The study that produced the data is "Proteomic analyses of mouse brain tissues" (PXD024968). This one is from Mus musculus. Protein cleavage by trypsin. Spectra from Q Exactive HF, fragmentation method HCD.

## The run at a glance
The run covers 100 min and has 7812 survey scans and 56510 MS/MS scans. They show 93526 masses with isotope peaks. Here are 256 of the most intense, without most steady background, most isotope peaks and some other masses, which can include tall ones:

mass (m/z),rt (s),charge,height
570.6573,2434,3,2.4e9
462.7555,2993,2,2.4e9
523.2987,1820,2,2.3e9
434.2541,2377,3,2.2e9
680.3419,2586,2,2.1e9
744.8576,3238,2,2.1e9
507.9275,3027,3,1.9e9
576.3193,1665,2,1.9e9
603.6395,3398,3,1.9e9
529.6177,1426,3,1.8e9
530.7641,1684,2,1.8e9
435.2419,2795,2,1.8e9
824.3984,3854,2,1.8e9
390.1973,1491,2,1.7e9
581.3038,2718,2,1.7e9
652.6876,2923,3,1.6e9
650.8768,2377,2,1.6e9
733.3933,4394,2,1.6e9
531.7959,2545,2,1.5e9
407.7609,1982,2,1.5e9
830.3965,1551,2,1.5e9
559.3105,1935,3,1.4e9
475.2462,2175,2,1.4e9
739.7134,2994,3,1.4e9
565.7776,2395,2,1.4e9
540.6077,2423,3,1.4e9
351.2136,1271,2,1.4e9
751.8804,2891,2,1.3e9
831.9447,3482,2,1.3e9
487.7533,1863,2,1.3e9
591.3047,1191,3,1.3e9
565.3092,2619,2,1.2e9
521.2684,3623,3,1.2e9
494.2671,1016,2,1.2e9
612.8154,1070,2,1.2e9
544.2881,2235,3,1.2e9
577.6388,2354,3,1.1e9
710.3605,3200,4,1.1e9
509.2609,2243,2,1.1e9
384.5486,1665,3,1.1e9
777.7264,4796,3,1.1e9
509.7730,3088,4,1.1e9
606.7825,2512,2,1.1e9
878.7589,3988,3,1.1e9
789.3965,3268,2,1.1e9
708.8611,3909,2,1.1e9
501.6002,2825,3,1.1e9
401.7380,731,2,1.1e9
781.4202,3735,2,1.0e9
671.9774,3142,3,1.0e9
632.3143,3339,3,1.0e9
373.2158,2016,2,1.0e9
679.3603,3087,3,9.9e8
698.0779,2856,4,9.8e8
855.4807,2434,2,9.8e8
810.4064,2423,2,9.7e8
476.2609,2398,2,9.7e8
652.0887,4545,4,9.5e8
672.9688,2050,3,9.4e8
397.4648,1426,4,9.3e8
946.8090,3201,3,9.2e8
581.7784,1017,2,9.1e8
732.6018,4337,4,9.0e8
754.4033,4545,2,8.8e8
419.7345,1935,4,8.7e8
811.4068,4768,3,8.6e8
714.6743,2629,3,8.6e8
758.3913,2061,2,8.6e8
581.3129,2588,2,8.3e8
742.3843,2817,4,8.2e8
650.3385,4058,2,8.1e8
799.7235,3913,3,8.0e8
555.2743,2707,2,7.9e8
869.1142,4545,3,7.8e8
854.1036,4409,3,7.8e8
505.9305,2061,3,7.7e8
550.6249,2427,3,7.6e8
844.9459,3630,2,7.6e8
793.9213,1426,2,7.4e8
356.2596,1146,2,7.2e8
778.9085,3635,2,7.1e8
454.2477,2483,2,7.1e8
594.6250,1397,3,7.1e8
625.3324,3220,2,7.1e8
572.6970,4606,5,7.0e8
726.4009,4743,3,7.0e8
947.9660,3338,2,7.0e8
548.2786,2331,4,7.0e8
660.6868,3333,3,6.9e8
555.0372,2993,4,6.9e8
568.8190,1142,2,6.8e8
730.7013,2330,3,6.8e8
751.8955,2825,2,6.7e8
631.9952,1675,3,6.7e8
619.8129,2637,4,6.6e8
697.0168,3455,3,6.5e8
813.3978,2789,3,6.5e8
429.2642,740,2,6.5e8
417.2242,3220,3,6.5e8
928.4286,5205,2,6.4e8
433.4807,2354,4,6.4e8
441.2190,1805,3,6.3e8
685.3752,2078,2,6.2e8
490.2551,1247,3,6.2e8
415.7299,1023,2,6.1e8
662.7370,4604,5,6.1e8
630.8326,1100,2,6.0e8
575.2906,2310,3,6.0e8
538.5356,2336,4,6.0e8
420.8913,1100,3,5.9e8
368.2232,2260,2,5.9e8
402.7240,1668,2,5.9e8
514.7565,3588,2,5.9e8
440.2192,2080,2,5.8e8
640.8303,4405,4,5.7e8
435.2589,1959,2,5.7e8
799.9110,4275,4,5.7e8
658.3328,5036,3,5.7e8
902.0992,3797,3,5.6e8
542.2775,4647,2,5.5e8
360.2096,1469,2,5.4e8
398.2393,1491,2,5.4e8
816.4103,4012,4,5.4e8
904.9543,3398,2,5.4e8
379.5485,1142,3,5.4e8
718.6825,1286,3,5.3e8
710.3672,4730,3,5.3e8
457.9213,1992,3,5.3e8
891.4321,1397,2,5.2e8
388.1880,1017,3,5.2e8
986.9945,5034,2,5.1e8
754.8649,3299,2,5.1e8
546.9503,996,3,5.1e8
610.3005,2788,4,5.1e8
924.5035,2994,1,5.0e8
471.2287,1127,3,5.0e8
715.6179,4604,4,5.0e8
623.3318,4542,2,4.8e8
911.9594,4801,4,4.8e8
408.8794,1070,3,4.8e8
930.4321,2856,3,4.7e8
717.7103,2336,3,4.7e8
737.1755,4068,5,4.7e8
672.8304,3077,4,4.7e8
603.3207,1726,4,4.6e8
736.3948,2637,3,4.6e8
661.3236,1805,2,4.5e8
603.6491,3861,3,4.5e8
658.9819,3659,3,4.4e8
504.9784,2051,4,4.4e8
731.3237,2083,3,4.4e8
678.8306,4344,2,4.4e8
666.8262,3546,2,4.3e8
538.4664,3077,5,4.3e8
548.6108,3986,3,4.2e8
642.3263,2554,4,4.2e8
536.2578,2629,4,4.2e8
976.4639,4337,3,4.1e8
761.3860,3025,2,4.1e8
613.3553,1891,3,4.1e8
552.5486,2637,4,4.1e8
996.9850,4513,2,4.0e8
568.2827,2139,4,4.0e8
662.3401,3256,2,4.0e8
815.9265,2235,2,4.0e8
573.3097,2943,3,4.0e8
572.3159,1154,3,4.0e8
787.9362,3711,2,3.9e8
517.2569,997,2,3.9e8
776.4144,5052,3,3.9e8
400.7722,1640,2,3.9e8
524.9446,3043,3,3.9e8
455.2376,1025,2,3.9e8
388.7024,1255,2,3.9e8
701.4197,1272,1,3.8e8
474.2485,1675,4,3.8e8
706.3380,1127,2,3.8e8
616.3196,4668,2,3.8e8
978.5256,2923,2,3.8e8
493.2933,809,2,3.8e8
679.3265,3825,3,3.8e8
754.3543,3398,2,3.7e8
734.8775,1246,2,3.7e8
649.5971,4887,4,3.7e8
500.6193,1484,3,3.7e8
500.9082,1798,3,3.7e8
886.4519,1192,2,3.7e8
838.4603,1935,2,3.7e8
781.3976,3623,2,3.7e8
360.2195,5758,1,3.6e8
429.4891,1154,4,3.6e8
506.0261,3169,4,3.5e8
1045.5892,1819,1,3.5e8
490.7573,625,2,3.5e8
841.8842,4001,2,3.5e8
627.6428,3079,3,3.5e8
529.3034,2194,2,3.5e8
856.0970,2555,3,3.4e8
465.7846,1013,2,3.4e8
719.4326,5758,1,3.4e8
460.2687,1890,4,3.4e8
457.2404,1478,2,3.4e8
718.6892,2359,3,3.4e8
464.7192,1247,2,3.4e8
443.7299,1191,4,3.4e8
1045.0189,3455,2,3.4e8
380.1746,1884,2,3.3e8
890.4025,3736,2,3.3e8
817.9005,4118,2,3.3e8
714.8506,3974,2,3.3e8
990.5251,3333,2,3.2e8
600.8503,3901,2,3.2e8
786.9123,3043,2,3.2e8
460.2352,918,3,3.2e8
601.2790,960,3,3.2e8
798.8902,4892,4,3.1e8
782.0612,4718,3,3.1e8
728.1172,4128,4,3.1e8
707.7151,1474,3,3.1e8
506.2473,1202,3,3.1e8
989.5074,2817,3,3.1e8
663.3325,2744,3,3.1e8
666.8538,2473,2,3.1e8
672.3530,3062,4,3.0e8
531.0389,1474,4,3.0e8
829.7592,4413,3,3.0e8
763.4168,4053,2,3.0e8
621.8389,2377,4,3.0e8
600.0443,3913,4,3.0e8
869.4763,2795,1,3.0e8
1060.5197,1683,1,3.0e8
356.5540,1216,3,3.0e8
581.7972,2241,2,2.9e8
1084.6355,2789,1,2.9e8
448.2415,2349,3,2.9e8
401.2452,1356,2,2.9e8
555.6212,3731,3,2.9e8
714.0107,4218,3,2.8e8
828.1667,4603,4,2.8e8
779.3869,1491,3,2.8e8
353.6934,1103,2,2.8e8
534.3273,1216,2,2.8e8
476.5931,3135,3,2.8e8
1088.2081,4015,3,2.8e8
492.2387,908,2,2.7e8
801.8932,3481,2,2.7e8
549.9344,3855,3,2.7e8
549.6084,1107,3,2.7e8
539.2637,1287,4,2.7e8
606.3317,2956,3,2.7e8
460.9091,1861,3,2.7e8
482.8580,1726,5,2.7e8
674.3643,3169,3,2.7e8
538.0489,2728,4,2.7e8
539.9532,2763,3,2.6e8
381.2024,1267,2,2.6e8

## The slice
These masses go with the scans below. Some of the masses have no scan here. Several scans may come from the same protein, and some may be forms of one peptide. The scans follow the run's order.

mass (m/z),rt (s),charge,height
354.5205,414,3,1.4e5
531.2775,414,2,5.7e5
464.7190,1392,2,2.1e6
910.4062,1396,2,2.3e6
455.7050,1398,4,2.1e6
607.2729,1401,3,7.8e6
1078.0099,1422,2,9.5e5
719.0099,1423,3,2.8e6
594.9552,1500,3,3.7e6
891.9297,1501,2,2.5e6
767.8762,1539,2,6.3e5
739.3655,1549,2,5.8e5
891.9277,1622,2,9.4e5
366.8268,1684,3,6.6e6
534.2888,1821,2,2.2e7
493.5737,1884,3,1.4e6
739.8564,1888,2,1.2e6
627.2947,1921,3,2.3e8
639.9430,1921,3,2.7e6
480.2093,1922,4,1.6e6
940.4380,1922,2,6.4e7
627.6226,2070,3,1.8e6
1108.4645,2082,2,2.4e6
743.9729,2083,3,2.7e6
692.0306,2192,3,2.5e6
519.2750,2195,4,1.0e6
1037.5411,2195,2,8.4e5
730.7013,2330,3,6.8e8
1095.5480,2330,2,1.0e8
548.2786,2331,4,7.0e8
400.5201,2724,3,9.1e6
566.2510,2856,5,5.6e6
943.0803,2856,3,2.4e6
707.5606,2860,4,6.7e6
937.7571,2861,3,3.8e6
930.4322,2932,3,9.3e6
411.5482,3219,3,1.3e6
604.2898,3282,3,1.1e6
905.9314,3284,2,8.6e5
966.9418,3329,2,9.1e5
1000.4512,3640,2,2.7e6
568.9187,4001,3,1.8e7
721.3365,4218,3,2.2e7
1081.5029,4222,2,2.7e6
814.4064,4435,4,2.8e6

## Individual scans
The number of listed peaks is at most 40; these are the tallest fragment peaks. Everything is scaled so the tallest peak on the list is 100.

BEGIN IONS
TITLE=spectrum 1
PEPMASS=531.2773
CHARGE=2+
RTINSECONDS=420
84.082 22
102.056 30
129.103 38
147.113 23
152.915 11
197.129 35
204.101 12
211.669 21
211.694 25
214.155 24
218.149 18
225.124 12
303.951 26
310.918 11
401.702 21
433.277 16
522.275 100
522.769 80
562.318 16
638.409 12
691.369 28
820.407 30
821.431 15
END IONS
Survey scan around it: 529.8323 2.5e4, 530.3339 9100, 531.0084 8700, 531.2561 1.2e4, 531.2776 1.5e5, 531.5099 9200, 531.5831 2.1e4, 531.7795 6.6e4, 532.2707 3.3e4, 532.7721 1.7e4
Candidate sequences:
- QLEEESKAK: almost certain
Matched peaks: 84.082 -> imm(K-NH3), 102.056 -> imm(E), 129.103 -> y1-H2O, 147.113 -> y1, 214.155 -> a2, 218.149 -> y2, 225.124 -> b2-NH3, 401.702 -> y7-H2O²⁺, 433.277 -> y4, 522.275 -> precursor-H2O²⁺, 522.769 -> precursor-NH3²⁺, 562.318 -> y5, 691.369 -> y6, 820.407 -> y7

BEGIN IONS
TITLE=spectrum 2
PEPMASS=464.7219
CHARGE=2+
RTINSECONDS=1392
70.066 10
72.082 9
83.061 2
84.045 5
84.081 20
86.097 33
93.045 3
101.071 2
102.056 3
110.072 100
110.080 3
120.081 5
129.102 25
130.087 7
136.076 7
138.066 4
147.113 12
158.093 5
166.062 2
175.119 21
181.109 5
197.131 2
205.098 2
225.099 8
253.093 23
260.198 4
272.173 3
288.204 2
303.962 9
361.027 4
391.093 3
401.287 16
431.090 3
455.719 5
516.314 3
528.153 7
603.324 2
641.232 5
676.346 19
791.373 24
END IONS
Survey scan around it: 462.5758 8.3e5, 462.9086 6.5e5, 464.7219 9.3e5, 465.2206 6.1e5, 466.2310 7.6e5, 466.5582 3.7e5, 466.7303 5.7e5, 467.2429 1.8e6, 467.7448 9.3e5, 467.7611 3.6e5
Candidate sequences:
- HDC[+57.0215]DLLR: highly likely
Matched peaks: 86.097 -> imm(L/I), 110.072 -> imm(H), 158.093 -> y1-NH3, 175.119 -> y1, 225.099 -> a2, 253.093 -> b2, 288.204 -> y2, 391.093 -> int. DC[+57.0215]D, 401.287 -> y3, 516.314 -> y4, 528.153 -> b4, 641.232 -> b5, 676.346 -> y5, 791.373 -> y6

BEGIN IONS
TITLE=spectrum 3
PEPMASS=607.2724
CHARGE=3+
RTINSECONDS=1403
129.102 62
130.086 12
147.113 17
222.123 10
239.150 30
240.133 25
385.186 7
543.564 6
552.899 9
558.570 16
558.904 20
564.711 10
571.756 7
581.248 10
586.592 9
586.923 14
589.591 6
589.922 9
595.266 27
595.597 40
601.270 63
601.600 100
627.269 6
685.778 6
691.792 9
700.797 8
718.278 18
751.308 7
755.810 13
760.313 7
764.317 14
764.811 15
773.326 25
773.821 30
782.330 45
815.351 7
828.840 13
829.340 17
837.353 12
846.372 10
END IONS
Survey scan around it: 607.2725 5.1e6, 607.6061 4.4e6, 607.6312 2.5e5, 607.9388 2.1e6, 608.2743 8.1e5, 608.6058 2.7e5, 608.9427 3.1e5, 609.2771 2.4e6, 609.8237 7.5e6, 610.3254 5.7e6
Candidate sequences:
- QKYEETQAELEASQK with a calcium ion in place of two protons (+37.947 Da); the site is not settled: about even
Matched peaks: 129.102 -> y1-H2O, 130.086 -> y1-NH3, 147.113 -> y1, 239.150 -> b2-H2O, 240.133 -> b2-NH3, 564.711 -> b9-NH3²⁺, 571.756 -> y10²⁺, 601.270 -> precursor-H2O³⁺, 601.600 -> precursor-NH3³⁺, 627.269 -> y11-H2O²⁺, 685.778 -> b11-NH3²⁺, 691.792 -> y12-H2O²⁺, 700.797 -> y12²⁺, 764.317 -> b13-H2O²⁺, 764.811 -> b13-NH3²⁺, 773.326 -> b13²⁺, 773.821 -> y13-NH3²⁺, 782.330 -> y13²⁺, 828.840 -> b14-NH3²⁺, 829.340 -> b14-NH3²⁺ M+1, 837.353 -> b14²⁺, 846.372 -> y14²⁺

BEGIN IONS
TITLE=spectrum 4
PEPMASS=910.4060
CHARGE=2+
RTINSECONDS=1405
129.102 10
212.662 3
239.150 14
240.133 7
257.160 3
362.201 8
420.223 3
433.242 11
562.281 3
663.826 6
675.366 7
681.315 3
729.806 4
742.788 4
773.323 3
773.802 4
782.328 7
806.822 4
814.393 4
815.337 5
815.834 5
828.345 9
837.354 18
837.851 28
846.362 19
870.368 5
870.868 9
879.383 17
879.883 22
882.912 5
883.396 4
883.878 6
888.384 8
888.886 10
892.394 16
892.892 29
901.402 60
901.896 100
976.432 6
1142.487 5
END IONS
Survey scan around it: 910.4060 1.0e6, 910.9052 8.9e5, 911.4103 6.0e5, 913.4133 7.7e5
Candidate sequences:
- QKYEETQAELEASQK with a calcium ion in place of two protons (+37.947 Da); the site is not settled: highly likely
Matched peaks: 129.102 -> y1-H2O, 239.150 -> b2-H2O, 240.133 -> b2-NH3, 257.160 -> b2, 362.201 -> y3, 420.223 -> b3, 433.242 -> y4, 562.281 -> y5, 675.366 -> y6, 729.806 -> b12²⁺, 773.323 -> b13²⁺, 782.328 -> y13²⁺, 828.345 -> b14-H2O²⁺, 837.354 -> b14²⁺, 837.851 -> y14-NH3²⁺, 901.402 -> precursor-H2O²⁺, 901.896 -> precursor-NH3²⁺, 1142.487 -> y10

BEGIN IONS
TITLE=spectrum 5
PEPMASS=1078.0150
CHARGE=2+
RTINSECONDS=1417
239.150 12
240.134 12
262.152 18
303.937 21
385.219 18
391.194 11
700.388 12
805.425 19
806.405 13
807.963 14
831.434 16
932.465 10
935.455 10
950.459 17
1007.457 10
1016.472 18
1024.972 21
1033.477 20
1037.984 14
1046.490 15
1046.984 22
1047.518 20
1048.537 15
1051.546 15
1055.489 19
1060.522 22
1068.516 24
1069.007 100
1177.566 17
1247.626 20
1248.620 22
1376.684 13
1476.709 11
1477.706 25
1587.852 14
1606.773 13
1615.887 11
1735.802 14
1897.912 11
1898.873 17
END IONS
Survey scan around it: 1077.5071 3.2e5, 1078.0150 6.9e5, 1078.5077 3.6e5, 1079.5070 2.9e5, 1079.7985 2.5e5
Candidate sequences:
- QKYEETQAELEASQ[+0.9840]KESR: highly likely
Matched peaks: 239.150 -> b2-H2O, 240.134 -> b2-NH3, 262.152 -> y2, 391.194 -> y3, 806.405 -> y7, 935.455 -> y8, 1048.537 -> y9, 1069.007 -> precursor-H2O²⁺, 1177.566 -> y10, 1248.620 -> y11, 1376.684 -> y12, 1477.706 -> y13, 1606.773 -> y14, 1735.802 -> y15, 1898.873 -> y16

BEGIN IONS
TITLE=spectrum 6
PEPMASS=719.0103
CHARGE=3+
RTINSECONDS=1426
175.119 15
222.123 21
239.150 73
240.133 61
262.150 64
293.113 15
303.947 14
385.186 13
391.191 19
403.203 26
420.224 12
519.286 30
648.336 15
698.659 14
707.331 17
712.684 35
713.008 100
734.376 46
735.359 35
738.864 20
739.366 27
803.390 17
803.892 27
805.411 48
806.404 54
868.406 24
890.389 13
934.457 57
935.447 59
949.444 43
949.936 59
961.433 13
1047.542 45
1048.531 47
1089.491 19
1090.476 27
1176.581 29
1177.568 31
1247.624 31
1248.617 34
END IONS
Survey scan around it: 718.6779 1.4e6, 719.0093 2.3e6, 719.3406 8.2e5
Candidate sequences:
- QKYEETQAELEASQ[+0.9840]KESR: less likely
- QKYEETQAELEASQKESR with an M+1 precursor: less likely
- QKYEETQ[+0.9840]AELEASQKESR: less likely
- Q[+0.9840]KYEETQAELEASQKESR: less likely
Matched peaks (first sequence): 175.119 -> y1, 239.150 -> b2-H2O, 240.133 -> b2-NH3, 262.150 -> y2, 293.113 -> int. YE, 391.191 -> y3, 403.203 -> b3-NH3, 420.224 -> b3, 519.286 -> y4, 648.336 -> y5, 713.008 -> precursor-H2O³⁺, 735.359 -> y6, 739.366 -> y13²⁺, 803.892 -> y14²⁺, 806.404 -> y7, 868.406 -> y15²⁺, 890.389 -> b7-NH3, 935.447 -> y8, 949.936 -> y16²⁺, 961.433 -> b8-NH3, 1048.531 -> y9, 1089.491 -> b9-H2O, 1090.476 -> b9-NH3, 1177.568 -> y10, 1248.617 -> y11

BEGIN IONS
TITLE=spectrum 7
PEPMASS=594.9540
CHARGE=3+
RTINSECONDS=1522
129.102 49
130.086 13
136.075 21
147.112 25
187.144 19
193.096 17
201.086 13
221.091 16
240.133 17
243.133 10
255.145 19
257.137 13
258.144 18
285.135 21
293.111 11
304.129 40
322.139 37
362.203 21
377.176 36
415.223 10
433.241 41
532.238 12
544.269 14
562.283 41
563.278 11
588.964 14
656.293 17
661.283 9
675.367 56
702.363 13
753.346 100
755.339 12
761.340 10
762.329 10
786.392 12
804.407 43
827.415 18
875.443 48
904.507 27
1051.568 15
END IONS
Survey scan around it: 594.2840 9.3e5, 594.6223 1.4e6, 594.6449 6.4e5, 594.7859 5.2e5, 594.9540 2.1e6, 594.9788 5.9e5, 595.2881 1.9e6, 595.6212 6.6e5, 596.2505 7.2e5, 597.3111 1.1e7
Candidate sequences:
- QKYEETQAELEASQK with an M+1 precursor: more likely than not
- Q[+0.9840]KYEETQAELEASQK: less likely
- QKYEETQ[+0.9840]AELEASQK: less likely
Matched peaks (first sequence): 129.102 -> y1-H2O, 130.086 -> y1-NH3, 136.075 -> imm(Y), 147.112 -> y1, 201.086 -> int. AE, 240.133 -> b2-NH3, 243.133 -> int. EL, 258.144 -> y2-NH3, 293.111 -> int. YE, 362.203 -> y3, 433.241 -> y4, 532.238 -> b4-NH3, 544.269 -> y5-H2O, 562.283 -> y5, 661.283 -> b5-NH3, 675.367 -> y6, 761.340 -> b6-H2O, 762.329 -> b6-NH3, 786.392 -> y7-H2O, 804.407 -> y7, 875.443 -> y8

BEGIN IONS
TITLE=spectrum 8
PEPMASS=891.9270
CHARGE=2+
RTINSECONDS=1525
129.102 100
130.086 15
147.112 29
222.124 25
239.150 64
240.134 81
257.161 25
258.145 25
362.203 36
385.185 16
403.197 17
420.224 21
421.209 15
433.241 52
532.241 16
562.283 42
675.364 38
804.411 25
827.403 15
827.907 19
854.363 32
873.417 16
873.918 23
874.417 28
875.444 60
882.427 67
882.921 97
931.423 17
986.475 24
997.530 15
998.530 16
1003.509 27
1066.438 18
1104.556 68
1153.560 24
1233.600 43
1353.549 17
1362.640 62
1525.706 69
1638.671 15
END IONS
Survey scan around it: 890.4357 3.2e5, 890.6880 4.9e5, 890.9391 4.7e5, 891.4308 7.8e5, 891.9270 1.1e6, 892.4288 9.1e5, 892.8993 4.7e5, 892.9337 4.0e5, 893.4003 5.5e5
Candidate sequences:
- QKYEETQAELEASQK with an M+1 precursor: more likely than not
- Q[+0.9840]KYEETQAELEASQK: less likely
Either deamidation, or the instrument picked a heavier isotope.
Matched peaks (first sequence): 129.102 -> y1-H2O, 130.086 -> y1-NH3, 147.112 -> y1, 239.150 -> b2-H2O, 240.134 -> b2-NH3, 257.161 -> b2, 258.145 -> y2-NH3, 362.203 -> y3, 403.197 -> b3-NH3, 420.224 -> b3, 421.209 -> int. KYE, 433.241 -> y4, 532.241 -> b4-NH3, 562.283 -> y5, 675.364 -> y6, 804.411 -> y7, 827.403 -> y14²⁺, 827.907 -> y14²⁺ M+1, 875.444 -> y8, 882.427 -> precursor-H2O²⁺, 882.921 -> precursor-NH3²⁺, 986.475 -> y9-NH3, 1003.509 -> y9, 1104.556 -> y10, 1233.600 -> y11, 1362.640 -> y12, 1525.706 -> y13

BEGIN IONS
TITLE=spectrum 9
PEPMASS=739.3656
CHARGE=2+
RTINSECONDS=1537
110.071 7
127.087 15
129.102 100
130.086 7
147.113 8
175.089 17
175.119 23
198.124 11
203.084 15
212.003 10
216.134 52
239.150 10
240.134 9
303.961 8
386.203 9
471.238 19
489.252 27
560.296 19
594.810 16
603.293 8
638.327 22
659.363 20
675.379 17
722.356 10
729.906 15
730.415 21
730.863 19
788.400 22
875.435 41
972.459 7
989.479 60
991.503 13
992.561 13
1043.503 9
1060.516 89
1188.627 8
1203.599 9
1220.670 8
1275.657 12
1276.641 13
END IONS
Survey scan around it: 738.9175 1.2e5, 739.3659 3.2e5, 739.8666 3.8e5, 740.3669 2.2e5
Candidate sequences:
- AMSKANSEVAQWR: almost certain
Matched peaks: 175.089 -> a2, 175.119 -> y1, 198.124 -> int. SK-H2O, 203.084 -> b2, 216.134 -> int. SK, 471.238 -> b5-H2O, 489.252 -> b5, 560.296 -> y4, 594.810 -> y10²⁺, 603.293 -> b6, 638.327 -> y11²⁺, 659.363 -> y5, 730.863 -> precursor-NH3²⁺, 788.400 -> y6, 875.435 -> y7, 972.459 -> b10-NH3, 989.479 -> b10, 1043.503 -> y9-NH3, 1060.516 -> y9, 1188.627 -> y10, 1275.657 -> y11

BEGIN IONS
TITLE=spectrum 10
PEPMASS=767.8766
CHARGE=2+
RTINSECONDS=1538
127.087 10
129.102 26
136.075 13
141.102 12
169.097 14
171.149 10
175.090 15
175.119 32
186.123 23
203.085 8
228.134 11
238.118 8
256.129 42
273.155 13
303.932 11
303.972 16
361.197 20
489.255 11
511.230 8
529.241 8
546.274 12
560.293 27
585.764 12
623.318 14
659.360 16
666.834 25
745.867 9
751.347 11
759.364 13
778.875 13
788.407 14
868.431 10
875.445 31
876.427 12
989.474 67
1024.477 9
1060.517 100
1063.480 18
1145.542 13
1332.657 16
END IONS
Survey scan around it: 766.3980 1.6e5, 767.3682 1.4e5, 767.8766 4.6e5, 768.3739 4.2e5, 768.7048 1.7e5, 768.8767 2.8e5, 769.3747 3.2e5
Compared with scan 9, this peptide measures about 57.02 Da heavier. Shared peaks include that scan's b2, y1, y4, y5, y6, y7 and y9. Shifted by that mass, divided by the ion's charge: that scan's b5 to 546.274, y10²⁺ to 623.318, y11 to 1332.657, y11²⁺ to 666.834.
Candidate sequences:
- AMSK[+57.0215]ANSEVAQWR: highly likely
Matched peaks: 175.090 -> a2, 175.119 -> y1, 203.085 -> b2, 273.155 -> int. SK[+57.0215], 361.197 -> y2, 489.255 -> y3, 529.241 -> b5-NH3, 546.274 -> b5, 560.293 -> y4, 623.318 -> y10²⁺, 659.360 -> y5, 666.834 -> y11²⁺, 759.364 -> precursor-NH3²⁺, 788.407 -> y6, 875.445 -> y7, 989.474 -> y8, 1060.517 -> y9, 1332.657 -> y11

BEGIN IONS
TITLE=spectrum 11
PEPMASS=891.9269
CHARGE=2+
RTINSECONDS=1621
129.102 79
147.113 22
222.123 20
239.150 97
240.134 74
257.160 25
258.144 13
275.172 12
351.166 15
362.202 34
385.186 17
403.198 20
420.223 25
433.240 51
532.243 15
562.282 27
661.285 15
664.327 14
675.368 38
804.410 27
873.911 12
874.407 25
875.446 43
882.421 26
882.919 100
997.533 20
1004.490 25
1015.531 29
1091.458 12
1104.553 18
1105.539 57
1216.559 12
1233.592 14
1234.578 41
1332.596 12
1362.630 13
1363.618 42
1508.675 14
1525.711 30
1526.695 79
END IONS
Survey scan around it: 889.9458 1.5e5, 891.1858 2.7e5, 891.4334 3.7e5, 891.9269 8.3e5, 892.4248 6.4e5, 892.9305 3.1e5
Compared with scan 5, the neutral mass is about 372.18 Da lighter. Shifted by that mass: that scan's y12 to 1004.490 (y9 here), y13 to 1105.539 (y10 here), y14 to 1234.578 (y11 here), y15 to 1363.618 (y12 here), y16 to 1526.695 (y13 here).
Candidate sequences:
- QKYEETQ[+0.9840]AELEASQK: almost certain
Matched peaks: 129.102 -> y1-H2O, 147.113 -> y1, 239.150 -> b2-H2O, 240.134 -> b2-NH3, 257.160 -> b2, 258.144 -> y2-NH3, 275.172 -> y2, 362.202 -> y3, 403.198 -> b3-NH3, 420.223 -> b3, 433.240 -> y4, 532.243 -> b4-NH3, 562.282 -> y5, 661.285 -> b5-NH3, 675.368 -> y6, 804.410 -> y7, 875.446 -> y8, 882.919 -> precursor-H2O²⁺, 1004.490 -> y9, 1091.458 -> b9-NH3, 1105.539 -> y10, 1216.559 -> y11-H2O, 1234.578 -> y11, 1332.596 -> b11-H2O, 1363.618 -> y12, 1508.675 -> b13, 1526.695 -> y13

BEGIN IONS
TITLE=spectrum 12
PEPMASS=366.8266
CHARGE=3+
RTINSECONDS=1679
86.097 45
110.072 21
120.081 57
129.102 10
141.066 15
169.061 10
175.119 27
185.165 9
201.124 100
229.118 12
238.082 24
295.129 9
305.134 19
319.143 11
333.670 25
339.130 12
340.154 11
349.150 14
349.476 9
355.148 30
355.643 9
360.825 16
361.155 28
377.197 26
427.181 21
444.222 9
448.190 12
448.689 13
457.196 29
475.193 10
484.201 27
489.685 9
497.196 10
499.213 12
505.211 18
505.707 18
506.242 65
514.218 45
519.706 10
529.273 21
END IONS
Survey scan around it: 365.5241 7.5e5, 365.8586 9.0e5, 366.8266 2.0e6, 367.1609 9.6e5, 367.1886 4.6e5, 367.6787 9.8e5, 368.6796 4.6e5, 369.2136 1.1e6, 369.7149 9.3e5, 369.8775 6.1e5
Candidate sequences: unidentified

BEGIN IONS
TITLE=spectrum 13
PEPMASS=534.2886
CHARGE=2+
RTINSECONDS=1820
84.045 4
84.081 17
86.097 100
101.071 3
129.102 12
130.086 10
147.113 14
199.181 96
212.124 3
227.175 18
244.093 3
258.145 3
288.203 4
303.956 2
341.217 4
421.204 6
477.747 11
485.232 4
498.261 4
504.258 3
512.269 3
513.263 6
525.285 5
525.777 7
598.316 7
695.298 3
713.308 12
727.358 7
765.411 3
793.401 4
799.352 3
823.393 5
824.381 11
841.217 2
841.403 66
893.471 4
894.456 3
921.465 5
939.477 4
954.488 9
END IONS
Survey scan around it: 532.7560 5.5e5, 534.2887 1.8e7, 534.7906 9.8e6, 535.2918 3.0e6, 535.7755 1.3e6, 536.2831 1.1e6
Candidate sequences: no reliable match

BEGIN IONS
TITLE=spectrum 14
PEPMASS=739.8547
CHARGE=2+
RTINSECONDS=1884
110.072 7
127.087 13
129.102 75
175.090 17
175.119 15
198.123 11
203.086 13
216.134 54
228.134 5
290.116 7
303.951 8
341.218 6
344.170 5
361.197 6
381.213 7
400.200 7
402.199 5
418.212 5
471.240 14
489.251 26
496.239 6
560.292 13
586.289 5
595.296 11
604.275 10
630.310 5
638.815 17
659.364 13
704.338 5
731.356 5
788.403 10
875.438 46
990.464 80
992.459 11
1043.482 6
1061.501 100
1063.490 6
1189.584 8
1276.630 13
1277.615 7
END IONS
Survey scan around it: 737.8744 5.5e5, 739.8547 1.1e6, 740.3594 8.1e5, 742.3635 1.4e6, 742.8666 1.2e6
Compared with scan 9, this peptide measures about 0.98 Da heavier. Shared peaks include that scan's b2, b5, y1, y4, y5, y6 and y7. Shifted by that mass, divided by the ion's charge: scan 9's b6 to 604.275, b10 to 990.464, y9 to 1061.501, y10 to 1189.584, y10²⁺ to 595.296.
Candidate sequences:
- AMSKAN[+0.9840]SEVAQWR: almost certain
Matched peaks: 175.090 -> a2, 175.119 -> y1, 198.123 -> int. SK-H2O, 203.086 -> b2, 216.134 -> int. SK, 290.116 -> b3, 344.170 -> y2-NH3, 361.197 -> y2, 400.200 -> b4-H2O, 402.199 -> int. SKAN[+0.9840], 418.212 -> b4, 471.240 -> b5-H2O, 489.251 -> b5, 560.292 -> y4, 586.289 -> y10-H2O²⁺, 595.296 -> y10²⁺, 604.275 -> b6, 630.310 -> y11-NH3²⁺, 638.815 -> y11²⁺, 659.364 -> y5, 704.338 -> y12²⁺, 788.403 -> y6, 875.438 -> y7, 990.464 -> b10, 1043.482 -> y9-H2O, 1061.501 -> y9, 1189.584 -> y10, 1276.630 -> y11

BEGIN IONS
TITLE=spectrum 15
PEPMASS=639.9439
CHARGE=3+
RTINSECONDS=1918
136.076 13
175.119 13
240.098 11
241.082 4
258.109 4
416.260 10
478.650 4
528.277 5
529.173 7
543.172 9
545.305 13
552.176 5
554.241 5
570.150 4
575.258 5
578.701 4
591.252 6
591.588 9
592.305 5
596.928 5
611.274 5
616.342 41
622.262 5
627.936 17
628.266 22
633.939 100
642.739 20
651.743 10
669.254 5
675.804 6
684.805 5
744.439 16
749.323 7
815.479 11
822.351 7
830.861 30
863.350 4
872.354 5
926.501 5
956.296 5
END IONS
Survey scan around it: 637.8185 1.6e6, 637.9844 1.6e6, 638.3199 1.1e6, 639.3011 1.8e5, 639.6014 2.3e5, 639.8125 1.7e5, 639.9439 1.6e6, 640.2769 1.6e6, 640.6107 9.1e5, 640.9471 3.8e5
Candidate sequences:
- EQYEEEQEAKAELQR and a calcium ion in place of two protons (+37.947 Da), position not fixed by the fragments: highly likely
Matched peaks: 136.076 -> imm(Y), 175.119 -> y1, 240.098 -> b2-H2O, 241.082 -> b2-NH3, 258.109 -> b2, 416.260 -> y3, 528.277 -> y4-NH3, 545.305 -> y4, 554.241 -> y13³⁺, 570.150 -> b4-H2O, 592.305 -> y10-H2O²⁺, 596.928 -> y14³⁺, 616.342 -> y5, 633.939 -> precursor-H2O³⁺, 642.739 -> b10-H2O²⁺, 651.743 -> b10²⁺, 744.439 -> y6, 749.323 -> y12²⁺, 815.479 -> y7, 822.351 -> y13-NH3²⁺, 830.861 -> y13²⁺, 863.350 -> b14-H2O²⁺, 872.354 -> b14²⁺, 926.501 -> y8-H2O, 956.296 -> b7-H2O

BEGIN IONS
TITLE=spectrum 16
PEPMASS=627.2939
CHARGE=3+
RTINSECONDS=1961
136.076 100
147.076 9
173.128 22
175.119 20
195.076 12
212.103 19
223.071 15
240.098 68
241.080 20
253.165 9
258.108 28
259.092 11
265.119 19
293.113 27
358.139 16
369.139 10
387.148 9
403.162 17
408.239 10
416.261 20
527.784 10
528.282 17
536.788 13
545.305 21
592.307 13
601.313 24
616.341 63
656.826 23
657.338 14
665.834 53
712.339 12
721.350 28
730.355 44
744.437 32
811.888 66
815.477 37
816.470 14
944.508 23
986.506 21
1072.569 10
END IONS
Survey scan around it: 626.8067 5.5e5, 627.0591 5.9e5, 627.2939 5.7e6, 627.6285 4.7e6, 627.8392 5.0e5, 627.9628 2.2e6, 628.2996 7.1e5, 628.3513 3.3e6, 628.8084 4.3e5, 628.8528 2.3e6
Compared with scan 15, the neutral mass is about 37.95 Da lighter. Recurring here: that scan's b2, y1, y3, y4, y5, y6 and y7. Moved by the same mass, divided by the ion's charge: scan 15's y12²⁺ to 730.355, y13²⁺ to 811.888.
Candidate sequences:
- EQYEEEQEAKAELQR: almost certain
Matched peaks: 136.076 -> imm(Y), 175.119 -> y1, 240.098 -> b2-H2O, 241.080 -> b2-NH3, 258.108 -> b2, 259.092 -> int. EE, 265.119 -> int. YE-CO, 293.113 -> int. YE, 403.162 -> b3-H2O, 408.239 -> y7²⁺, 416.261 -> y3, 527.784 -> y9-H2O²⁺, 528.282 -> y4-NH3, 536.788 -> y9²⁺, 545.305 -> y4, 592.307 -> y10-H2O²⁺, 601.313 -> y10²⁺, 616.341 -> y5, 656.826 -> y11-H2O²⁺, 665.834 -> y11²⁺, 721.350 -> y12-H2O²⁺, 730.355 -> y12²⁺, 744.437 -> y6, 811.888 -> y13²⁺, 815.477 -> y7, 944.508 -> y8, 1072.569 -> y9

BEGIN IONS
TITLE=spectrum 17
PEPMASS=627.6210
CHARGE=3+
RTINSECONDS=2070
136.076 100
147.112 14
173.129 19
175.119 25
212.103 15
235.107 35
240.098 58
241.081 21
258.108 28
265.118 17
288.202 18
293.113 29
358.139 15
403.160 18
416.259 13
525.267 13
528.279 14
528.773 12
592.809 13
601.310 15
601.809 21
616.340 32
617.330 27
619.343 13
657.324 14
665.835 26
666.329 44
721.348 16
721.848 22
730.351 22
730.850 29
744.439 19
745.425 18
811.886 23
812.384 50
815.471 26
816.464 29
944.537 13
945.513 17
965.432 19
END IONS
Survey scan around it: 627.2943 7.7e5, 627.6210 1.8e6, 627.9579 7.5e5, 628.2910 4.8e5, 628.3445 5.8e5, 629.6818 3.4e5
Compared with scan 16, this peptide measures about 0.98 Da heavier. The peaks in common include scan 16's b2, y1, y3, y5, y6 and y7. Shifted by that mass, divided by the ion's charge: that scan's y10²⁺ to 601.809, y11²⁺ to 666.329, y12²⁺ to 730.850, y13²⁺ to 812.384.
Candidate sequences:
- EQYEEEQ[+0.9840]EAKAELQR: about even
- EQYEEEQEAKAELQ[+0.9840]R: less likely
Too few site-determining ions to place the modification firmly.
Matched peaks (first sequence): 136.076 -> imm(Y), 175.119 -> y1, 240.098 -> b2-H2O, 241.081 -> b2-NH3, 258.108 -> b2, 265.118 -> int. YE-CO, 293.113 -> int. YE, 403.160 -> b3-H2O, 416.259 -> y3, 528.279 -> y4-NH3, 528.773 -> y9-NH3²⁺, 592.809 -> y10-H2O²⁺, 601.809 -> y10²⁺, 616.340 -> y5, 657.324 -> y11-H2O²⁺, 666.329 -> y11²⁺, 721.848 -> y12-H2O²⁺, 730.850 -> y12²⁺, 744.439 -> y6, 812.384 -> y13²⁺, 815.471 -> y7

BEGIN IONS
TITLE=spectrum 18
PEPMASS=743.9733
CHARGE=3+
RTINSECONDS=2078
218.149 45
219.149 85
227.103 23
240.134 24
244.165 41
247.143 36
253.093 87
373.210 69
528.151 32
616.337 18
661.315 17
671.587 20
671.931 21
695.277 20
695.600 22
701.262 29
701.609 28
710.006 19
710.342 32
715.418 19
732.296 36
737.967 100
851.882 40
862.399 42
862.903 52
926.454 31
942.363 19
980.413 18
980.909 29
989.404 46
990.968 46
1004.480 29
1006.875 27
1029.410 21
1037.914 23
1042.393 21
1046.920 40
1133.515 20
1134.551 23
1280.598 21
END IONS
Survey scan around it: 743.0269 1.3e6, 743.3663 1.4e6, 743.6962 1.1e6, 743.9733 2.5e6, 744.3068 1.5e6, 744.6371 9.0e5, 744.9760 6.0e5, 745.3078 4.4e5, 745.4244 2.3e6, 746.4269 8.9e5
Candidate sequences:
- HDC[+57.0215]DLLREQYEEEQEAK plus a calcium ion in place of two protons (+37.947 Da), site not determined: about even
Matched peaks: 218.149 -> y2, 253.093 -> b2, 528.151 -> b4, 737.967 -> precursor-H2O³⁺, 851.882 -> y13²⁺, 942.363 -> b14²⁺, 980.413 -> y15-H2O²⁺, 980.909 -> y15-NH3²⁺, 989.404 -> y15²⁺, 1006.875 -> b15²⁺, 1037.914 -> y16-H2O²⁺, 1042.393 -> b16²⁺, 1046.920 -> y16²⁺

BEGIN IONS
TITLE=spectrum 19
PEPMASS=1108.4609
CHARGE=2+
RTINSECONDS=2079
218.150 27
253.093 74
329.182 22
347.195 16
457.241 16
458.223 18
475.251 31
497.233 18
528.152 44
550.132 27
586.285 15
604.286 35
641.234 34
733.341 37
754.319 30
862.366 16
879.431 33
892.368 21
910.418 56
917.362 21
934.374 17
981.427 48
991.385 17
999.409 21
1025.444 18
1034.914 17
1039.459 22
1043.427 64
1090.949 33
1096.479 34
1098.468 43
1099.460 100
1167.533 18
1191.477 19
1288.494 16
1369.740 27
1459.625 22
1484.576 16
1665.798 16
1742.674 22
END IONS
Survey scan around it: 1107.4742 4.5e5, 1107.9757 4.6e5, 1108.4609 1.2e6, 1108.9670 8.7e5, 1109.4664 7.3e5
Compared with scan 2, the neutral mass is about 1287.48 Da heavier. Shared peaks include that scan's b2, b4 and b5.
Candidate sequences:
- HDC[+57.0215]DLLREQYEEEQEAK, carrying an aluminium ion in place of three protons (+23.958 Da) at an undetermined site: highly likely
Matched peaks: 218.150 -> y2, 253.093 -> b2, 329.182 -> y3-H2O, 347.195 -> y3, 457.241 -> y4-H2O, 458.223 -> y4-NH3, 475.251 -> y4, 528.152 -> b4, 586.285 -> y5-H2O, 604.286 -> y5, 641.234 -> b5, 733.341 -> y6, 754.319 -> b6, 910.418 -> b7, 991.385 -> b15-NH3²⁺, 1025.444 -> y8, 1099.460 -> precursor-H2O²⁺, 1191.477 -> b9, 1288.494 -> y10-H2O

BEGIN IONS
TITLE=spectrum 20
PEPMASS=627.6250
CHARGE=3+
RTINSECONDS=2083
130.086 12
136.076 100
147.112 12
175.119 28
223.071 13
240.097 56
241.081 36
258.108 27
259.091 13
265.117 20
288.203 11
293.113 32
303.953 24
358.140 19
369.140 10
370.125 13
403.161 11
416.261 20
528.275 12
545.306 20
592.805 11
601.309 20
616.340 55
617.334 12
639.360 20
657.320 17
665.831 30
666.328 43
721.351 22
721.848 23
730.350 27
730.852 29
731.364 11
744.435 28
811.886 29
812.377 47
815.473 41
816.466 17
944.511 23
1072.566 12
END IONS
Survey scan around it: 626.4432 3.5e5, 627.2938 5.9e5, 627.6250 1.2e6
Candidate sequences:
- EQYEEEQEAKAELQR with an M+1 precursor: highly likely
Matched peaks: 136.076 -> imm(Y), 175.119 -> y1, 240.097 -> b2-H2O, 241.081 -> b2-NH3, 258.108 -> b2, 259.091 -> int. EE, 265.117 -> int. YE-CO, 293.113 -> int. YE, 403.161 -> b3-H2O, 416.261 -> y3, 528.275 -> y4-NH3, 545.306 -> y4, 592.805 -> y10-NH3²⁺, 601.309 -> y10²⁺, 616.340 -> y5, 657.320 -> y11-NH3²⁺, 665.831 -> y11²⁺, 666.328 -> y11²⁺ M+1, 721.351 -> y12-H2O²⁺, 721.848 -> y12-NH3²⁺, 730.350 -> y12²⁺, 730.852 -> y12²⁺ M+1, 744.435 -> y6, 811.886 -> y13²⁺, 815.473 -> y7, 944.511 -> y8, 1072.566 -> y9

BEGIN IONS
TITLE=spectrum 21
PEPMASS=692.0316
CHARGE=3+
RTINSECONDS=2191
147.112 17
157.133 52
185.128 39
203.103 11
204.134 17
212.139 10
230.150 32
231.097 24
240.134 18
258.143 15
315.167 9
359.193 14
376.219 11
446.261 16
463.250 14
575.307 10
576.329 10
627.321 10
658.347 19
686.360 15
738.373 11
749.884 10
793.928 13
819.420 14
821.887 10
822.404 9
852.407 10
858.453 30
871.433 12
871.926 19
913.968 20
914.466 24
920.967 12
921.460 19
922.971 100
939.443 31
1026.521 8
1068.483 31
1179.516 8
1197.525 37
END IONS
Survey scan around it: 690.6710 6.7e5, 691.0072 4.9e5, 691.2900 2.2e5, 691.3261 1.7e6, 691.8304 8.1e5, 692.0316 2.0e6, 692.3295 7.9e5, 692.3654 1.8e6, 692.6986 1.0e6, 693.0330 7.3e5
Candidate sequences:
- TKEEEQQRLINELSTQK: almost certain
Matched peaks: 147.112 -> y1, 212.139 -> b2-H2O, 230.150 -> b2, 258.143 -> y2-NH3, 359.193 -> b3, 376.219 -> y3, 463.250 -> y4, 576.329 -> y5, 658.347 -> y16³⁺, 686.360 -> precursor-NH3³⁺, 749.884 -> b12²⁺, 793.928 -> y13²⁺, 819.420 -> y7, 858.453 -> y14²⁺, 913.968 -> y15-H2O²⁺, 914.466 -> y15-NH3²⁺, 922.971 -> y15²⁺
Another precursor seems to contribute: ALEESNYELEGK, charge 2, m/z 691.33; its peaks: 185.128 -> b2, 204.134 -> y2, 446.261 -> y4, 575.307 -> y5, 852.407 -> y7, 939.443 -> y8, 1068.483 -> y9, 1197.525 -> y10

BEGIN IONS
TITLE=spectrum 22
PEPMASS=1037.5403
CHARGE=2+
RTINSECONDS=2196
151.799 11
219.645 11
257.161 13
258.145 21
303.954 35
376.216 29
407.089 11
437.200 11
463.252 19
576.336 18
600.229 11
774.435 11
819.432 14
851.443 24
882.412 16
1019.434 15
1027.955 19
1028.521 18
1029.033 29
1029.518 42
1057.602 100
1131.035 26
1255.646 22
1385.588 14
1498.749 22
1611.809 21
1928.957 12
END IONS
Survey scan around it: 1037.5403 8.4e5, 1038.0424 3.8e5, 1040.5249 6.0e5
The same neutral mass as scan 21, in a different charge state and at about the same time. The peaks in common include scan 21's y3, y4, y5 and y7.
Candidate sequences:
- TKEEEQQRLINELSTQK: highly likely
Matched peaks: 257.161 -> y2-H2O, 258.145 -> y2-NH3, 376.216 -> y3, 463.252 -> y4, 576.336 -> y5, 819.432 -> y7, 1028.521 -> precursor-H2O²⁺, 1029.033 -> precursor-NH3²⁺, 1255.646 -> b10, 1498.749 -> b12, 1611.809 -> b13

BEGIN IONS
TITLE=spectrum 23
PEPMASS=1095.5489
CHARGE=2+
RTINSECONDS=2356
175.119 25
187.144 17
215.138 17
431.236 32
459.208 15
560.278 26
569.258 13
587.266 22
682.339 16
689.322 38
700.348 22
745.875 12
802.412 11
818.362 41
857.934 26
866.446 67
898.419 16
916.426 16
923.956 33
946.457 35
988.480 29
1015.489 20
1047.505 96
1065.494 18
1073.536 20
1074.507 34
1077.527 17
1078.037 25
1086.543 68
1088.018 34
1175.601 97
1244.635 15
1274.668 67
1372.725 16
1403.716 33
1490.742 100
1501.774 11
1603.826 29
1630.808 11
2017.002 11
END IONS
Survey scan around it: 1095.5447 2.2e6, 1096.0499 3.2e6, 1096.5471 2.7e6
Candidate sequences:
- TLEDQLSEVKTKEEEQQR: almost certain
Matched peaks: 175.119 -> y1, 187.144 -> a2, 215.138 -> b2, 431.236 -> y3, 459.208 -> b4, 560.278 -> y4, 569.258 -> b5-H2O, 587.266 -> b5, 682.339 -> b6-H2O, 689.322 -> y5, 700.348 -> b6, 745.875 -> y12²⁺, 802.412 -> y13²⁺, 818.362 -> y6, 857.934 -> y14-NH3²⁺, 866.446 -> y14²⁺, 898.419 -> b8-H2O, 916.426 -> b8, 923.956 -> y15²⁺, 946.457 -> y7, 988.480 -> y16²⁺, 1015.489 -> b9, 1047.505 -> y8, 1086.543 -> precursor-H2O²⁺, 1175.601 -> y9, 1244.635 -> b11, 1274.668 -> y10, 1372.725 -> b12, 1403.716 -> y11, 1490.742 -> y12, 1501.774 -> b13, 1603.826 -> y13, 1630.808 -> b14

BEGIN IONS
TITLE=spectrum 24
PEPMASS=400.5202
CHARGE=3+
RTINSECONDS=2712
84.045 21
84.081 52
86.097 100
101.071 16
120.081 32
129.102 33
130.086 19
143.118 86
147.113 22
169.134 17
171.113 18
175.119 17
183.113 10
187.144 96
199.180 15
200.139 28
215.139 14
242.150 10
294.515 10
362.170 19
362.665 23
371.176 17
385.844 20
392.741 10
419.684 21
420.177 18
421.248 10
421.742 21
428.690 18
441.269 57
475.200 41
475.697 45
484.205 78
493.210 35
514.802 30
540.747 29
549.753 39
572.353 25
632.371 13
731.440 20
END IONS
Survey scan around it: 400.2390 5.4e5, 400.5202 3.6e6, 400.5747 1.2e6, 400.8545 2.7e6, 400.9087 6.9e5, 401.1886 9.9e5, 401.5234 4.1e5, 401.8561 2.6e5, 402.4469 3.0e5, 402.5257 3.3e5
Candidate sequences:
- TLEDQLSEVK and a calcium ion in place of two protons (+37.947 Da), position not fixed by the fragments: about even
Matched peaks: 84.045 -> imm(E-H2O), 84.081 -> imm(K-NH3), 86.097 -> imm(L/I), 101.071 -> imm(Q), 129.102 -> y1-H2O, 130.086 -> y1-NH3, 147.113 -> y1, 187.144 -> a2, 215.139 -> b2, 242.150 -> int. QL, 419.684 -> y7-H2O²⁺, 420.177 -> y7-NH3²⁺, 428.690 -> y7²⁺, 484.205 -> y8-H2O²⁺, 493.210 -> y8²⁺, 540.747 -> y9-H2O²⁺, 549.753 -> y9²⁺

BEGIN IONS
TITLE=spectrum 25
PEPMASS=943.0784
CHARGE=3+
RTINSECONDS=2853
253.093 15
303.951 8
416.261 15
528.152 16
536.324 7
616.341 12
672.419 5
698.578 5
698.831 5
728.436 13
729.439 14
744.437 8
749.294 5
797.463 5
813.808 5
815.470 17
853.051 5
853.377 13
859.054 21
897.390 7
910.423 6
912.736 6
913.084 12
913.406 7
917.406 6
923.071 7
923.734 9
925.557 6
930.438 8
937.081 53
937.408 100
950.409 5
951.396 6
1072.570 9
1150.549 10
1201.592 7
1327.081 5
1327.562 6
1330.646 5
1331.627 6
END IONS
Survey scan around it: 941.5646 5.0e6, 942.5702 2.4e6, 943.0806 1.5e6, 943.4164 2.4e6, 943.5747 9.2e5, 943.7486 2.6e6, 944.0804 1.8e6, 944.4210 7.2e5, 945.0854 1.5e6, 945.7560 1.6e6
Relative to scan 15, this peptide measures about 909.40 Da heavier. Shared peaks include scan 15's y3, y5, y6 and y7. Shifted by that mass, divided by the ion's charge: scan 15's b14²⁺ to 1327.081 (b21²⁺ here).
Candidate sequences:
- HDC[+57.0215]DLLREQYEEEQEAKAELQR and a calcium ion in place of two protons (+37.947 Da), position not fixed by the fragments: highly likely
Matched peaks: 253.093 -> b2, 416.261 -> y3, 528.152 -> b4, 616.341 -> y5, 744.437 -> y6, 749.294 -> b11²⁺, 797.463 -> y7-H2O, 813.808 -> b12²⁺, 815.470 -> y7, 859.054 -> y20³⁺, 897.390 -> y21³⁺, 910.423 -> b7, 937.081 -> precursor-H2O³⁺, 937.408 -> precursor-NH3³⁺, 950.409 -> y15-H2O²⁺, 1072.570 -> y9, 1150.549 -> y18²⁺, 1327.081 -> b21²⁺, 1330.646 -> y11

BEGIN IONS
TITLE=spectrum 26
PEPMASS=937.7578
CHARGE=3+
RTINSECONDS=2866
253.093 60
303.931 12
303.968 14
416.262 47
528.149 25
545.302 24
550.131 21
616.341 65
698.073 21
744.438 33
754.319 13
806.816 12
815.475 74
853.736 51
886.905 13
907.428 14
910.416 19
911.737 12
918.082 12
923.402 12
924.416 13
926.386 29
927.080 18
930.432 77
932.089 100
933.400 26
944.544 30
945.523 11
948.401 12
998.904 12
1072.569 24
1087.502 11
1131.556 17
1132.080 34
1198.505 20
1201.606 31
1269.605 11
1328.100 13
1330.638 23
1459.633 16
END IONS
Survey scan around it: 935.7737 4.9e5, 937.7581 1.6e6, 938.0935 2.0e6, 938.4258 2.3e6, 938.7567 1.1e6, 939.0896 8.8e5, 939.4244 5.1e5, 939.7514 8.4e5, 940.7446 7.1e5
Candidate sequences: none found

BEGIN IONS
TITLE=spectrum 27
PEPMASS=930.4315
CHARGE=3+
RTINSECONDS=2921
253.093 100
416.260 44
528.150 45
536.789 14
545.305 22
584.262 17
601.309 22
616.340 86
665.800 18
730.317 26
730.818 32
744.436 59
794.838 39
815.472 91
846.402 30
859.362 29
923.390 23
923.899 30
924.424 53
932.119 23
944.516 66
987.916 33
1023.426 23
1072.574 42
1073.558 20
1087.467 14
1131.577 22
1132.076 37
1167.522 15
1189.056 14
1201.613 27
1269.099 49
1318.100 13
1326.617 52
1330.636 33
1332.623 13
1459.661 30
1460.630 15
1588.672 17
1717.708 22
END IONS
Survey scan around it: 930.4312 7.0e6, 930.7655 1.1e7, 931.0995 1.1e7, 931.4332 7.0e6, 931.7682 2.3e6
Against scan 25, this peptide measures about 37.94 Da lighter. Shared peaks include that scan's b2, b4, y3, y5, y6, y7 and y9. Shifted by that mass, divided by the ion's charge: scan 25's b11²⁺ to 730.317, b12²⁺ to 794.838, y18²⁺ to 1131.577, y20³⁺ to 846.402.
Candidate sequences:
- HDC[+57.0215]DLLREQYEEEQEAKAELQR: almost certain
Matched peaks: 253.093 -> b2, 416.260 -> y3, 528.150 -> b4, 536.789 -> y9²⁺, 545.305 -> y4, 584.262 -> b9²⁺, 601.309 -> y10²⁺, 616.340 -> y5, 665.800 -> b10²⁺, 730.317 -> b11²⁺, 730.818 -> b11²⁺ M+1, 744.436 -> y6, 794.838 -> b12²⁺, 815.472 -> y7, 846.402 -> y20³⁺, 859.362 -> b13²⁺, 923.390 -> b14²⁺, 923.899 -> b14²⁺ M+1, 924.424 -> precursor-H2O³⁺, 944.516 -> y8, 987.916 -> b15²⁺, 1023.426 -> b16²⁺, 1072.574 -> y9, 1087.467 -> b17²⁺, 1131.577 -> y18²⁺, 1132.076 -> y18²⁺ M+1, 1167.522 -> b9, 1201.613 -> y10, 1269.099 -> y20²⁺, 1318.100 -> y21-NH3²⁺, 1326.617 -> y21²⁺, 1588.672 -> b12, 1717.708 -> b13

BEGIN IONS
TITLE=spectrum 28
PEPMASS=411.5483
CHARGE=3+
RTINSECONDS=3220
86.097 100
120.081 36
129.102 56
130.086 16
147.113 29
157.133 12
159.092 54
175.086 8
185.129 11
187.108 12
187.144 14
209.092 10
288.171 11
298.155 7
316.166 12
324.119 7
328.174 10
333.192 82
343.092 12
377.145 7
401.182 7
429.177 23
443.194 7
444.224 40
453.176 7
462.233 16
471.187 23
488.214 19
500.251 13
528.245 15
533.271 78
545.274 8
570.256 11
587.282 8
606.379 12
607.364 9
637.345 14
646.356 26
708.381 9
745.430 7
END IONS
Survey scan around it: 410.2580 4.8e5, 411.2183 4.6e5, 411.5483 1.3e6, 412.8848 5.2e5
Candidate sequences:
- N[-17.0265]FDKVLAEWK: more likely than not
Matched peaks: 86.097 -> imm(L/I), 120.081 -> imm(F), 129.102 -> y1-H2O, 130.086 -> y1-NH3, 147.113 -> y1, 157.133 -> int. LA-CO, 159.092 -> imm(W), 185.129 -> int. LA, 316.166 -> y2-NH3, 333.192 -> y2, 343.092 -> b3-NH3, 444.224 -> y3-H2O, 462.233 -> y3, 471.187 -> b4-NH3, 488.214 -> b4, 500.251 -> int. LAEW, 533.271 -> y4, 570.256 -> b5-NH3, 587.282 -> b5, 646.356 -> y5, 745.430 -> y6

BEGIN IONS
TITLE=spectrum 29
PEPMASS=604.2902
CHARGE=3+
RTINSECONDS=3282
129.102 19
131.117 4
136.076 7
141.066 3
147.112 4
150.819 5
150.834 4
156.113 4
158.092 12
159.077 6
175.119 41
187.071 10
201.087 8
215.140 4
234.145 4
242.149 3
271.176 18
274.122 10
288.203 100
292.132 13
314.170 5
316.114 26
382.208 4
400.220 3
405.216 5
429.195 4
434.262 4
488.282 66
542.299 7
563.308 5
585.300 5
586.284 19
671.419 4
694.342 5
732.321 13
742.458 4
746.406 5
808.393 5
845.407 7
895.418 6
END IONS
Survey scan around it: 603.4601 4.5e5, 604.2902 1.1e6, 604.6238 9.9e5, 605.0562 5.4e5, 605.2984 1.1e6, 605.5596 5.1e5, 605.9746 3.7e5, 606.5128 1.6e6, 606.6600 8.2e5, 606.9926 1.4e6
Candidate sequences:
- KMEIDDLASNMETVSK: highly likely
Matched peaks: 129.102 -> y1-H2O, 147.112 -> y1, 234.145 -> y2, 434.262 -> y4, 563.308 -> y5, 694.342 -> y6, 732.321 -> b6, 808.393 -> y7, 845.407 -> b7, 895.418 -> y8

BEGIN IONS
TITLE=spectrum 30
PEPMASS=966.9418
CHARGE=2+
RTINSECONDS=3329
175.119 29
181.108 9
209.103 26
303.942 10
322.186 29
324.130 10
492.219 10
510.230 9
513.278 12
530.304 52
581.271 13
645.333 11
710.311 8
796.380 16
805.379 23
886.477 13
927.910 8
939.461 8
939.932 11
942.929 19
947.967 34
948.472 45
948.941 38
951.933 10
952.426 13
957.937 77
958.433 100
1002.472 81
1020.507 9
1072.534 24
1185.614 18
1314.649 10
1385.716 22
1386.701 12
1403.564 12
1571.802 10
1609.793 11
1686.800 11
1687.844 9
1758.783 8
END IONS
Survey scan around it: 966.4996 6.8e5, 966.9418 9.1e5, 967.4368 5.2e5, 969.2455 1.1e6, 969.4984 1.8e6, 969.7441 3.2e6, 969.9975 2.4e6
Candidate sequences:
- HADSVAELGEQIDNLQR with a calcium ion in place of two protons (+37.947 Da); the site is not settled: highly likely
Matched peaks: 175.119 -> y1, 181.108 -> a2, 209.103 -> b2, 324.130 -> b3, 492.219 -> b5-H2O, 510.230 -> b5, 513.278 -> y4-NH3, 530.304 -> y4, 581.271 -> b6, 645.333 -> y5, 710.311 -> b7, 796.380 -> y14-H2O²⁺, 805.379 -> y14²⁺, 886.477 -> y7, 957.937 -> precursor-H2O²⁺, 958.433 -> precursor-NH3²⁺, 1403.564 -> b13

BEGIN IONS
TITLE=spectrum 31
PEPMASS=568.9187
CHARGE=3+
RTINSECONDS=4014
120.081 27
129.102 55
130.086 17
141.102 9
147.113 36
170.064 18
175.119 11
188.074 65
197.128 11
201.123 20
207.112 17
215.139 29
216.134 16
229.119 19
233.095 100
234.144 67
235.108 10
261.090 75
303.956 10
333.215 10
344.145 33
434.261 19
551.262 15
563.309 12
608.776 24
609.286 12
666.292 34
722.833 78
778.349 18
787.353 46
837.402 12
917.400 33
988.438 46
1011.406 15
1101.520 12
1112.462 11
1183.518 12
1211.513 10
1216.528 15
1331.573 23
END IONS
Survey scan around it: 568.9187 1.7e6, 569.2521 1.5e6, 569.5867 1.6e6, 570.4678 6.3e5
Candidate sequences: unknown

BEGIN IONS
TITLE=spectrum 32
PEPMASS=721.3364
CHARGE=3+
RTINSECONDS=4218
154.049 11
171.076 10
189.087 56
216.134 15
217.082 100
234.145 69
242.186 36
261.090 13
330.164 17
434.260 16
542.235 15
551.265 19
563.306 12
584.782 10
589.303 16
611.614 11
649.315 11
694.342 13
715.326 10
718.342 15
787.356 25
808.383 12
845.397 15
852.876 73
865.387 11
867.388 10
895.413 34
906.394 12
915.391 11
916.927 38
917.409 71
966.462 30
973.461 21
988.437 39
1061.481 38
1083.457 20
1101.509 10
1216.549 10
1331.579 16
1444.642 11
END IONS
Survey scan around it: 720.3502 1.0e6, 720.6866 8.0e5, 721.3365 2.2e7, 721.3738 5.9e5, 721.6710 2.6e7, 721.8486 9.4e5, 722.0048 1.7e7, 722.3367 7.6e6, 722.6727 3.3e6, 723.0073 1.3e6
Compared with scan 29, the neutral mass is about 351.14 Da heavier. Recurring here: scan 29's y2, y4, y5, y6, y7 and y8. Moved by the same mass: scan 29's b6 to 1083.457 (b9 here).
Candidate sequences:
- SELKMEIDDLASNMETVSK with a sodium ion in place of a proton (+21.982 Da) (unlocalised): highly likely
Matched peaks: 189.087 -> a2, 216.134 -> y2-H2O, 217.082 -> b2, 234.145 -> y2, 242.186 -> int. LK, 261.090 -> int. ME, 330.164 -> b3, 434.260 -> y4, 542.235 -> b9²⁺, 563.306 -> y5, 589.303 -> b5, 611.614 -> y16³⁺, 649.315 -> y17³⁺, 694.342 -> y6, 715.326 -> precursor-H2O³⁺, 718.342 -> b6, 787.356 -> y14²⁺, 808.383 -> y7, 852.876 -> y15²⁺, 895.413 -> y8, 906.394 -> b16-H2O²⁺, 915.391 -> b16²⁺, 916.927 -> y16²⁺, 966.462 -> y9, 973.461 -> y17²⁺, 1083.457 -> b9, 1216.549 -> y11, 1331.579 -> y12, 1444.642 -> y13

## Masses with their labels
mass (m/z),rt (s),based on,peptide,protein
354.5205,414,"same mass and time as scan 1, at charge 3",QLEEESKAK,Myh4 (or a close relative)
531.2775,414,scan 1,QLEEESKAK,Myh4 (or a close relative)
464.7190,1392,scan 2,HDC[+57.0215]DLLR,Myh4 (or a close relative)
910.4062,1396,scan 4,QKYEETQAELEASQK with a calcium ion in place of two protons (+37.947 Da) (unlocalised),Myh4
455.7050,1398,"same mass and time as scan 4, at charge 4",QKYEETQAELEASQK with a calcium ion in place of two protons (+37.947 Da) (unlocalised),Myh4
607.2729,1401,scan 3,"QKYEETQAELEASQK, carrying a calcium ion in place of two protons (+37.947 Da) at an undetermined site (only a guess)","Myh4, if the peptide is right"
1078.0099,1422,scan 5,QKYEETQAELEASQ[+0.9840]KESR,Myh4
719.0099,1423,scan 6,QKYEETQAELEASQ[+0.9840]KESR (modification uncertain),Myh4
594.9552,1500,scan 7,QKYEETQAELEASQK with an M+1 precursor (modification uncertain),Myh4
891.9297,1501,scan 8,QKYEETQAELEASQK with an M+1 precursor (uncertain),Myh4
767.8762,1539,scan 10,AMSK[+57.0215]ANSEVAQWR,Myh4 (or a close relative)
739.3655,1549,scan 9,AMSKANSEVAQWR,Myh4 (or a close relative)
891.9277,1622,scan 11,QKYEETQ[+0.9840]AELEASQK,Myh4
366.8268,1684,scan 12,unknown,-
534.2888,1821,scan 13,unknown,-
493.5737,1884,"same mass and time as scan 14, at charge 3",AMSKAN[+0.9840]SEVAQWR,Myh4 (or a close relative)
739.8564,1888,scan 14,AMSKAN[+0.9840]SEVAQWR,Myh4 (or a close relative)
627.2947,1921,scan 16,EQYEEEQEAKAELQR,Myh4 (or a close relative)
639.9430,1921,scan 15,"EQYEEEQEAKAELQR and a calcium ion in place of two protons (+37.947 Da), position not fixed by the fragments",Myh4 (or a close relative)
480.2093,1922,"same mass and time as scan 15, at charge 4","EQYEEEQEAKAELQR plus a calcium ion in place of two protons (+37.947 Da), site not determined",Myh4 (or a close relative)
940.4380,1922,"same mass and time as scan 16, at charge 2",EQYEEEQEAKAELQR,Myh4 (or a close relative)
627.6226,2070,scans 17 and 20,EQYEEEQEAKAELQR with an M+1 precursor,Myh4 (or a close relative)
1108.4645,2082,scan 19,"HDC[+57.0215]DLLREQYEEEQEAK and an aluminium ion in place of three protons (+23.958 Da), position not fixed by the fragments",Myh4 (or a close relative)
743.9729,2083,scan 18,"HDC[+57.0215]DLLREQYEEEQEAK and a calcium ion in place of two protons (+37.947 Da), position not fixed by the fragments (only a guess)","Myh4 (or a close relative), if the peptide is right"
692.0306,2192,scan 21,TKEEEQQRLINELSTQK,Myh4
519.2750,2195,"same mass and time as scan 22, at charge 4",TKEEEQQRLINELSTQK,Myh4
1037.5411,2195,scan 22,TKEEEQQRLINELSTQK,Myh4
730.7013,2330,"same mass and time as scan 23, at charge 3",TLEDQLSEVKTKEEEQQR,Myh4
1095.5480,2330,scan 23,TLEDQLSEVKTKEEEQQR,Myh4
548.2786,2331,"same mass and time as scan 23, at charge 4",TLEDQLSEVKTKEEEQQR,Myh4
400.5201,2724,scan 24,"TLEDQLSEVK plus a calcium ion in place of two protons (+37.947 Da), site not determined (only a guess)","Myh4, if the peptide is right"
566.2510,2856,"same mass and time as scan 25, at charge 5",HDC[+57.0215]DLLREQYEEEQEAKAELQR with a calcium ion in place of two protons (+37.947 Da); the site is not settled,Myh4 (or a close relative)
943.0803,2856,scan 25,"HDC[+57.0215]DLLREQYEEEQEAKAELQR and a calcium ion in place of two protons (+37.947 Da), position not fixed by the fragments",Myh4 (or a close relative)
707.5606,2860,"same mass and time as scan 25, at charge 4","HDC[+57.0215]DLLREQYEEEQEAKAELQR, carrying a calcium ion in place of two protons (+37.947 Da) at an undetermined site",Myh4 (or a close relative)
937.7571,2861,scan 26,unknown,-
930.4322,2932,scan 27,HDC[+57.0215]DLLREQYEEEQEAKAELQR,Myh4 (or a close relative)
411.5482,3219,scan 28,N[-17.0265]FDKVLAEWK (uncertain),"Myh4 (or a close relative), if the peptide is right"
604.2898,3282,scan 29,KMEIDDLASNMETVSK,Myh4
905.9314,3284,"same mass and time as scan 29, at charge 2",KMEIDDLASNMETVSK,Myh4
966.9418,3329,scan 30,HADSVAELGEQIDNLQR with a calcium ion in place of two protons (+37.947 Da); the site is not settled,Myh4 (or a close relative)
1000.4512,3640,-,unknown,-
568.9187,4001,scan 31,unknown,-
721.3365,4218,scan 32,SELKMEIDDLASNMETVSK + a sodium ion in place of a proton (+21.982 Da) (site open),Myh4
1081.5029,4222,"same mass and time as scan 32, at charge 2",SELKMEIDDLASNMETVSK + a sodium ion in place of a proton (+21.982 Da) (site open),Myh4
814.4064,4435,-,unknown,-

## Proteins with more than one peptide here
- Scans 1, 2, 4, 5, 6, 7, 8, 9, 10, 11, 14, 15, 16, 19, 20, 21, 22, 23, 25, 27, 29, 30 and 32: 13 peptides of Myosin-4 (Myh4, Q5SX39). These scans cover residues 1200-1216, 1226-1244, 1255-1281, 1322-1330, 1342-1376 and 1462-1479 of its 1939 residues. 7 of the peptides could also come from a close relative. Scans 3, 17, 18, 24 and 28 may belong here too.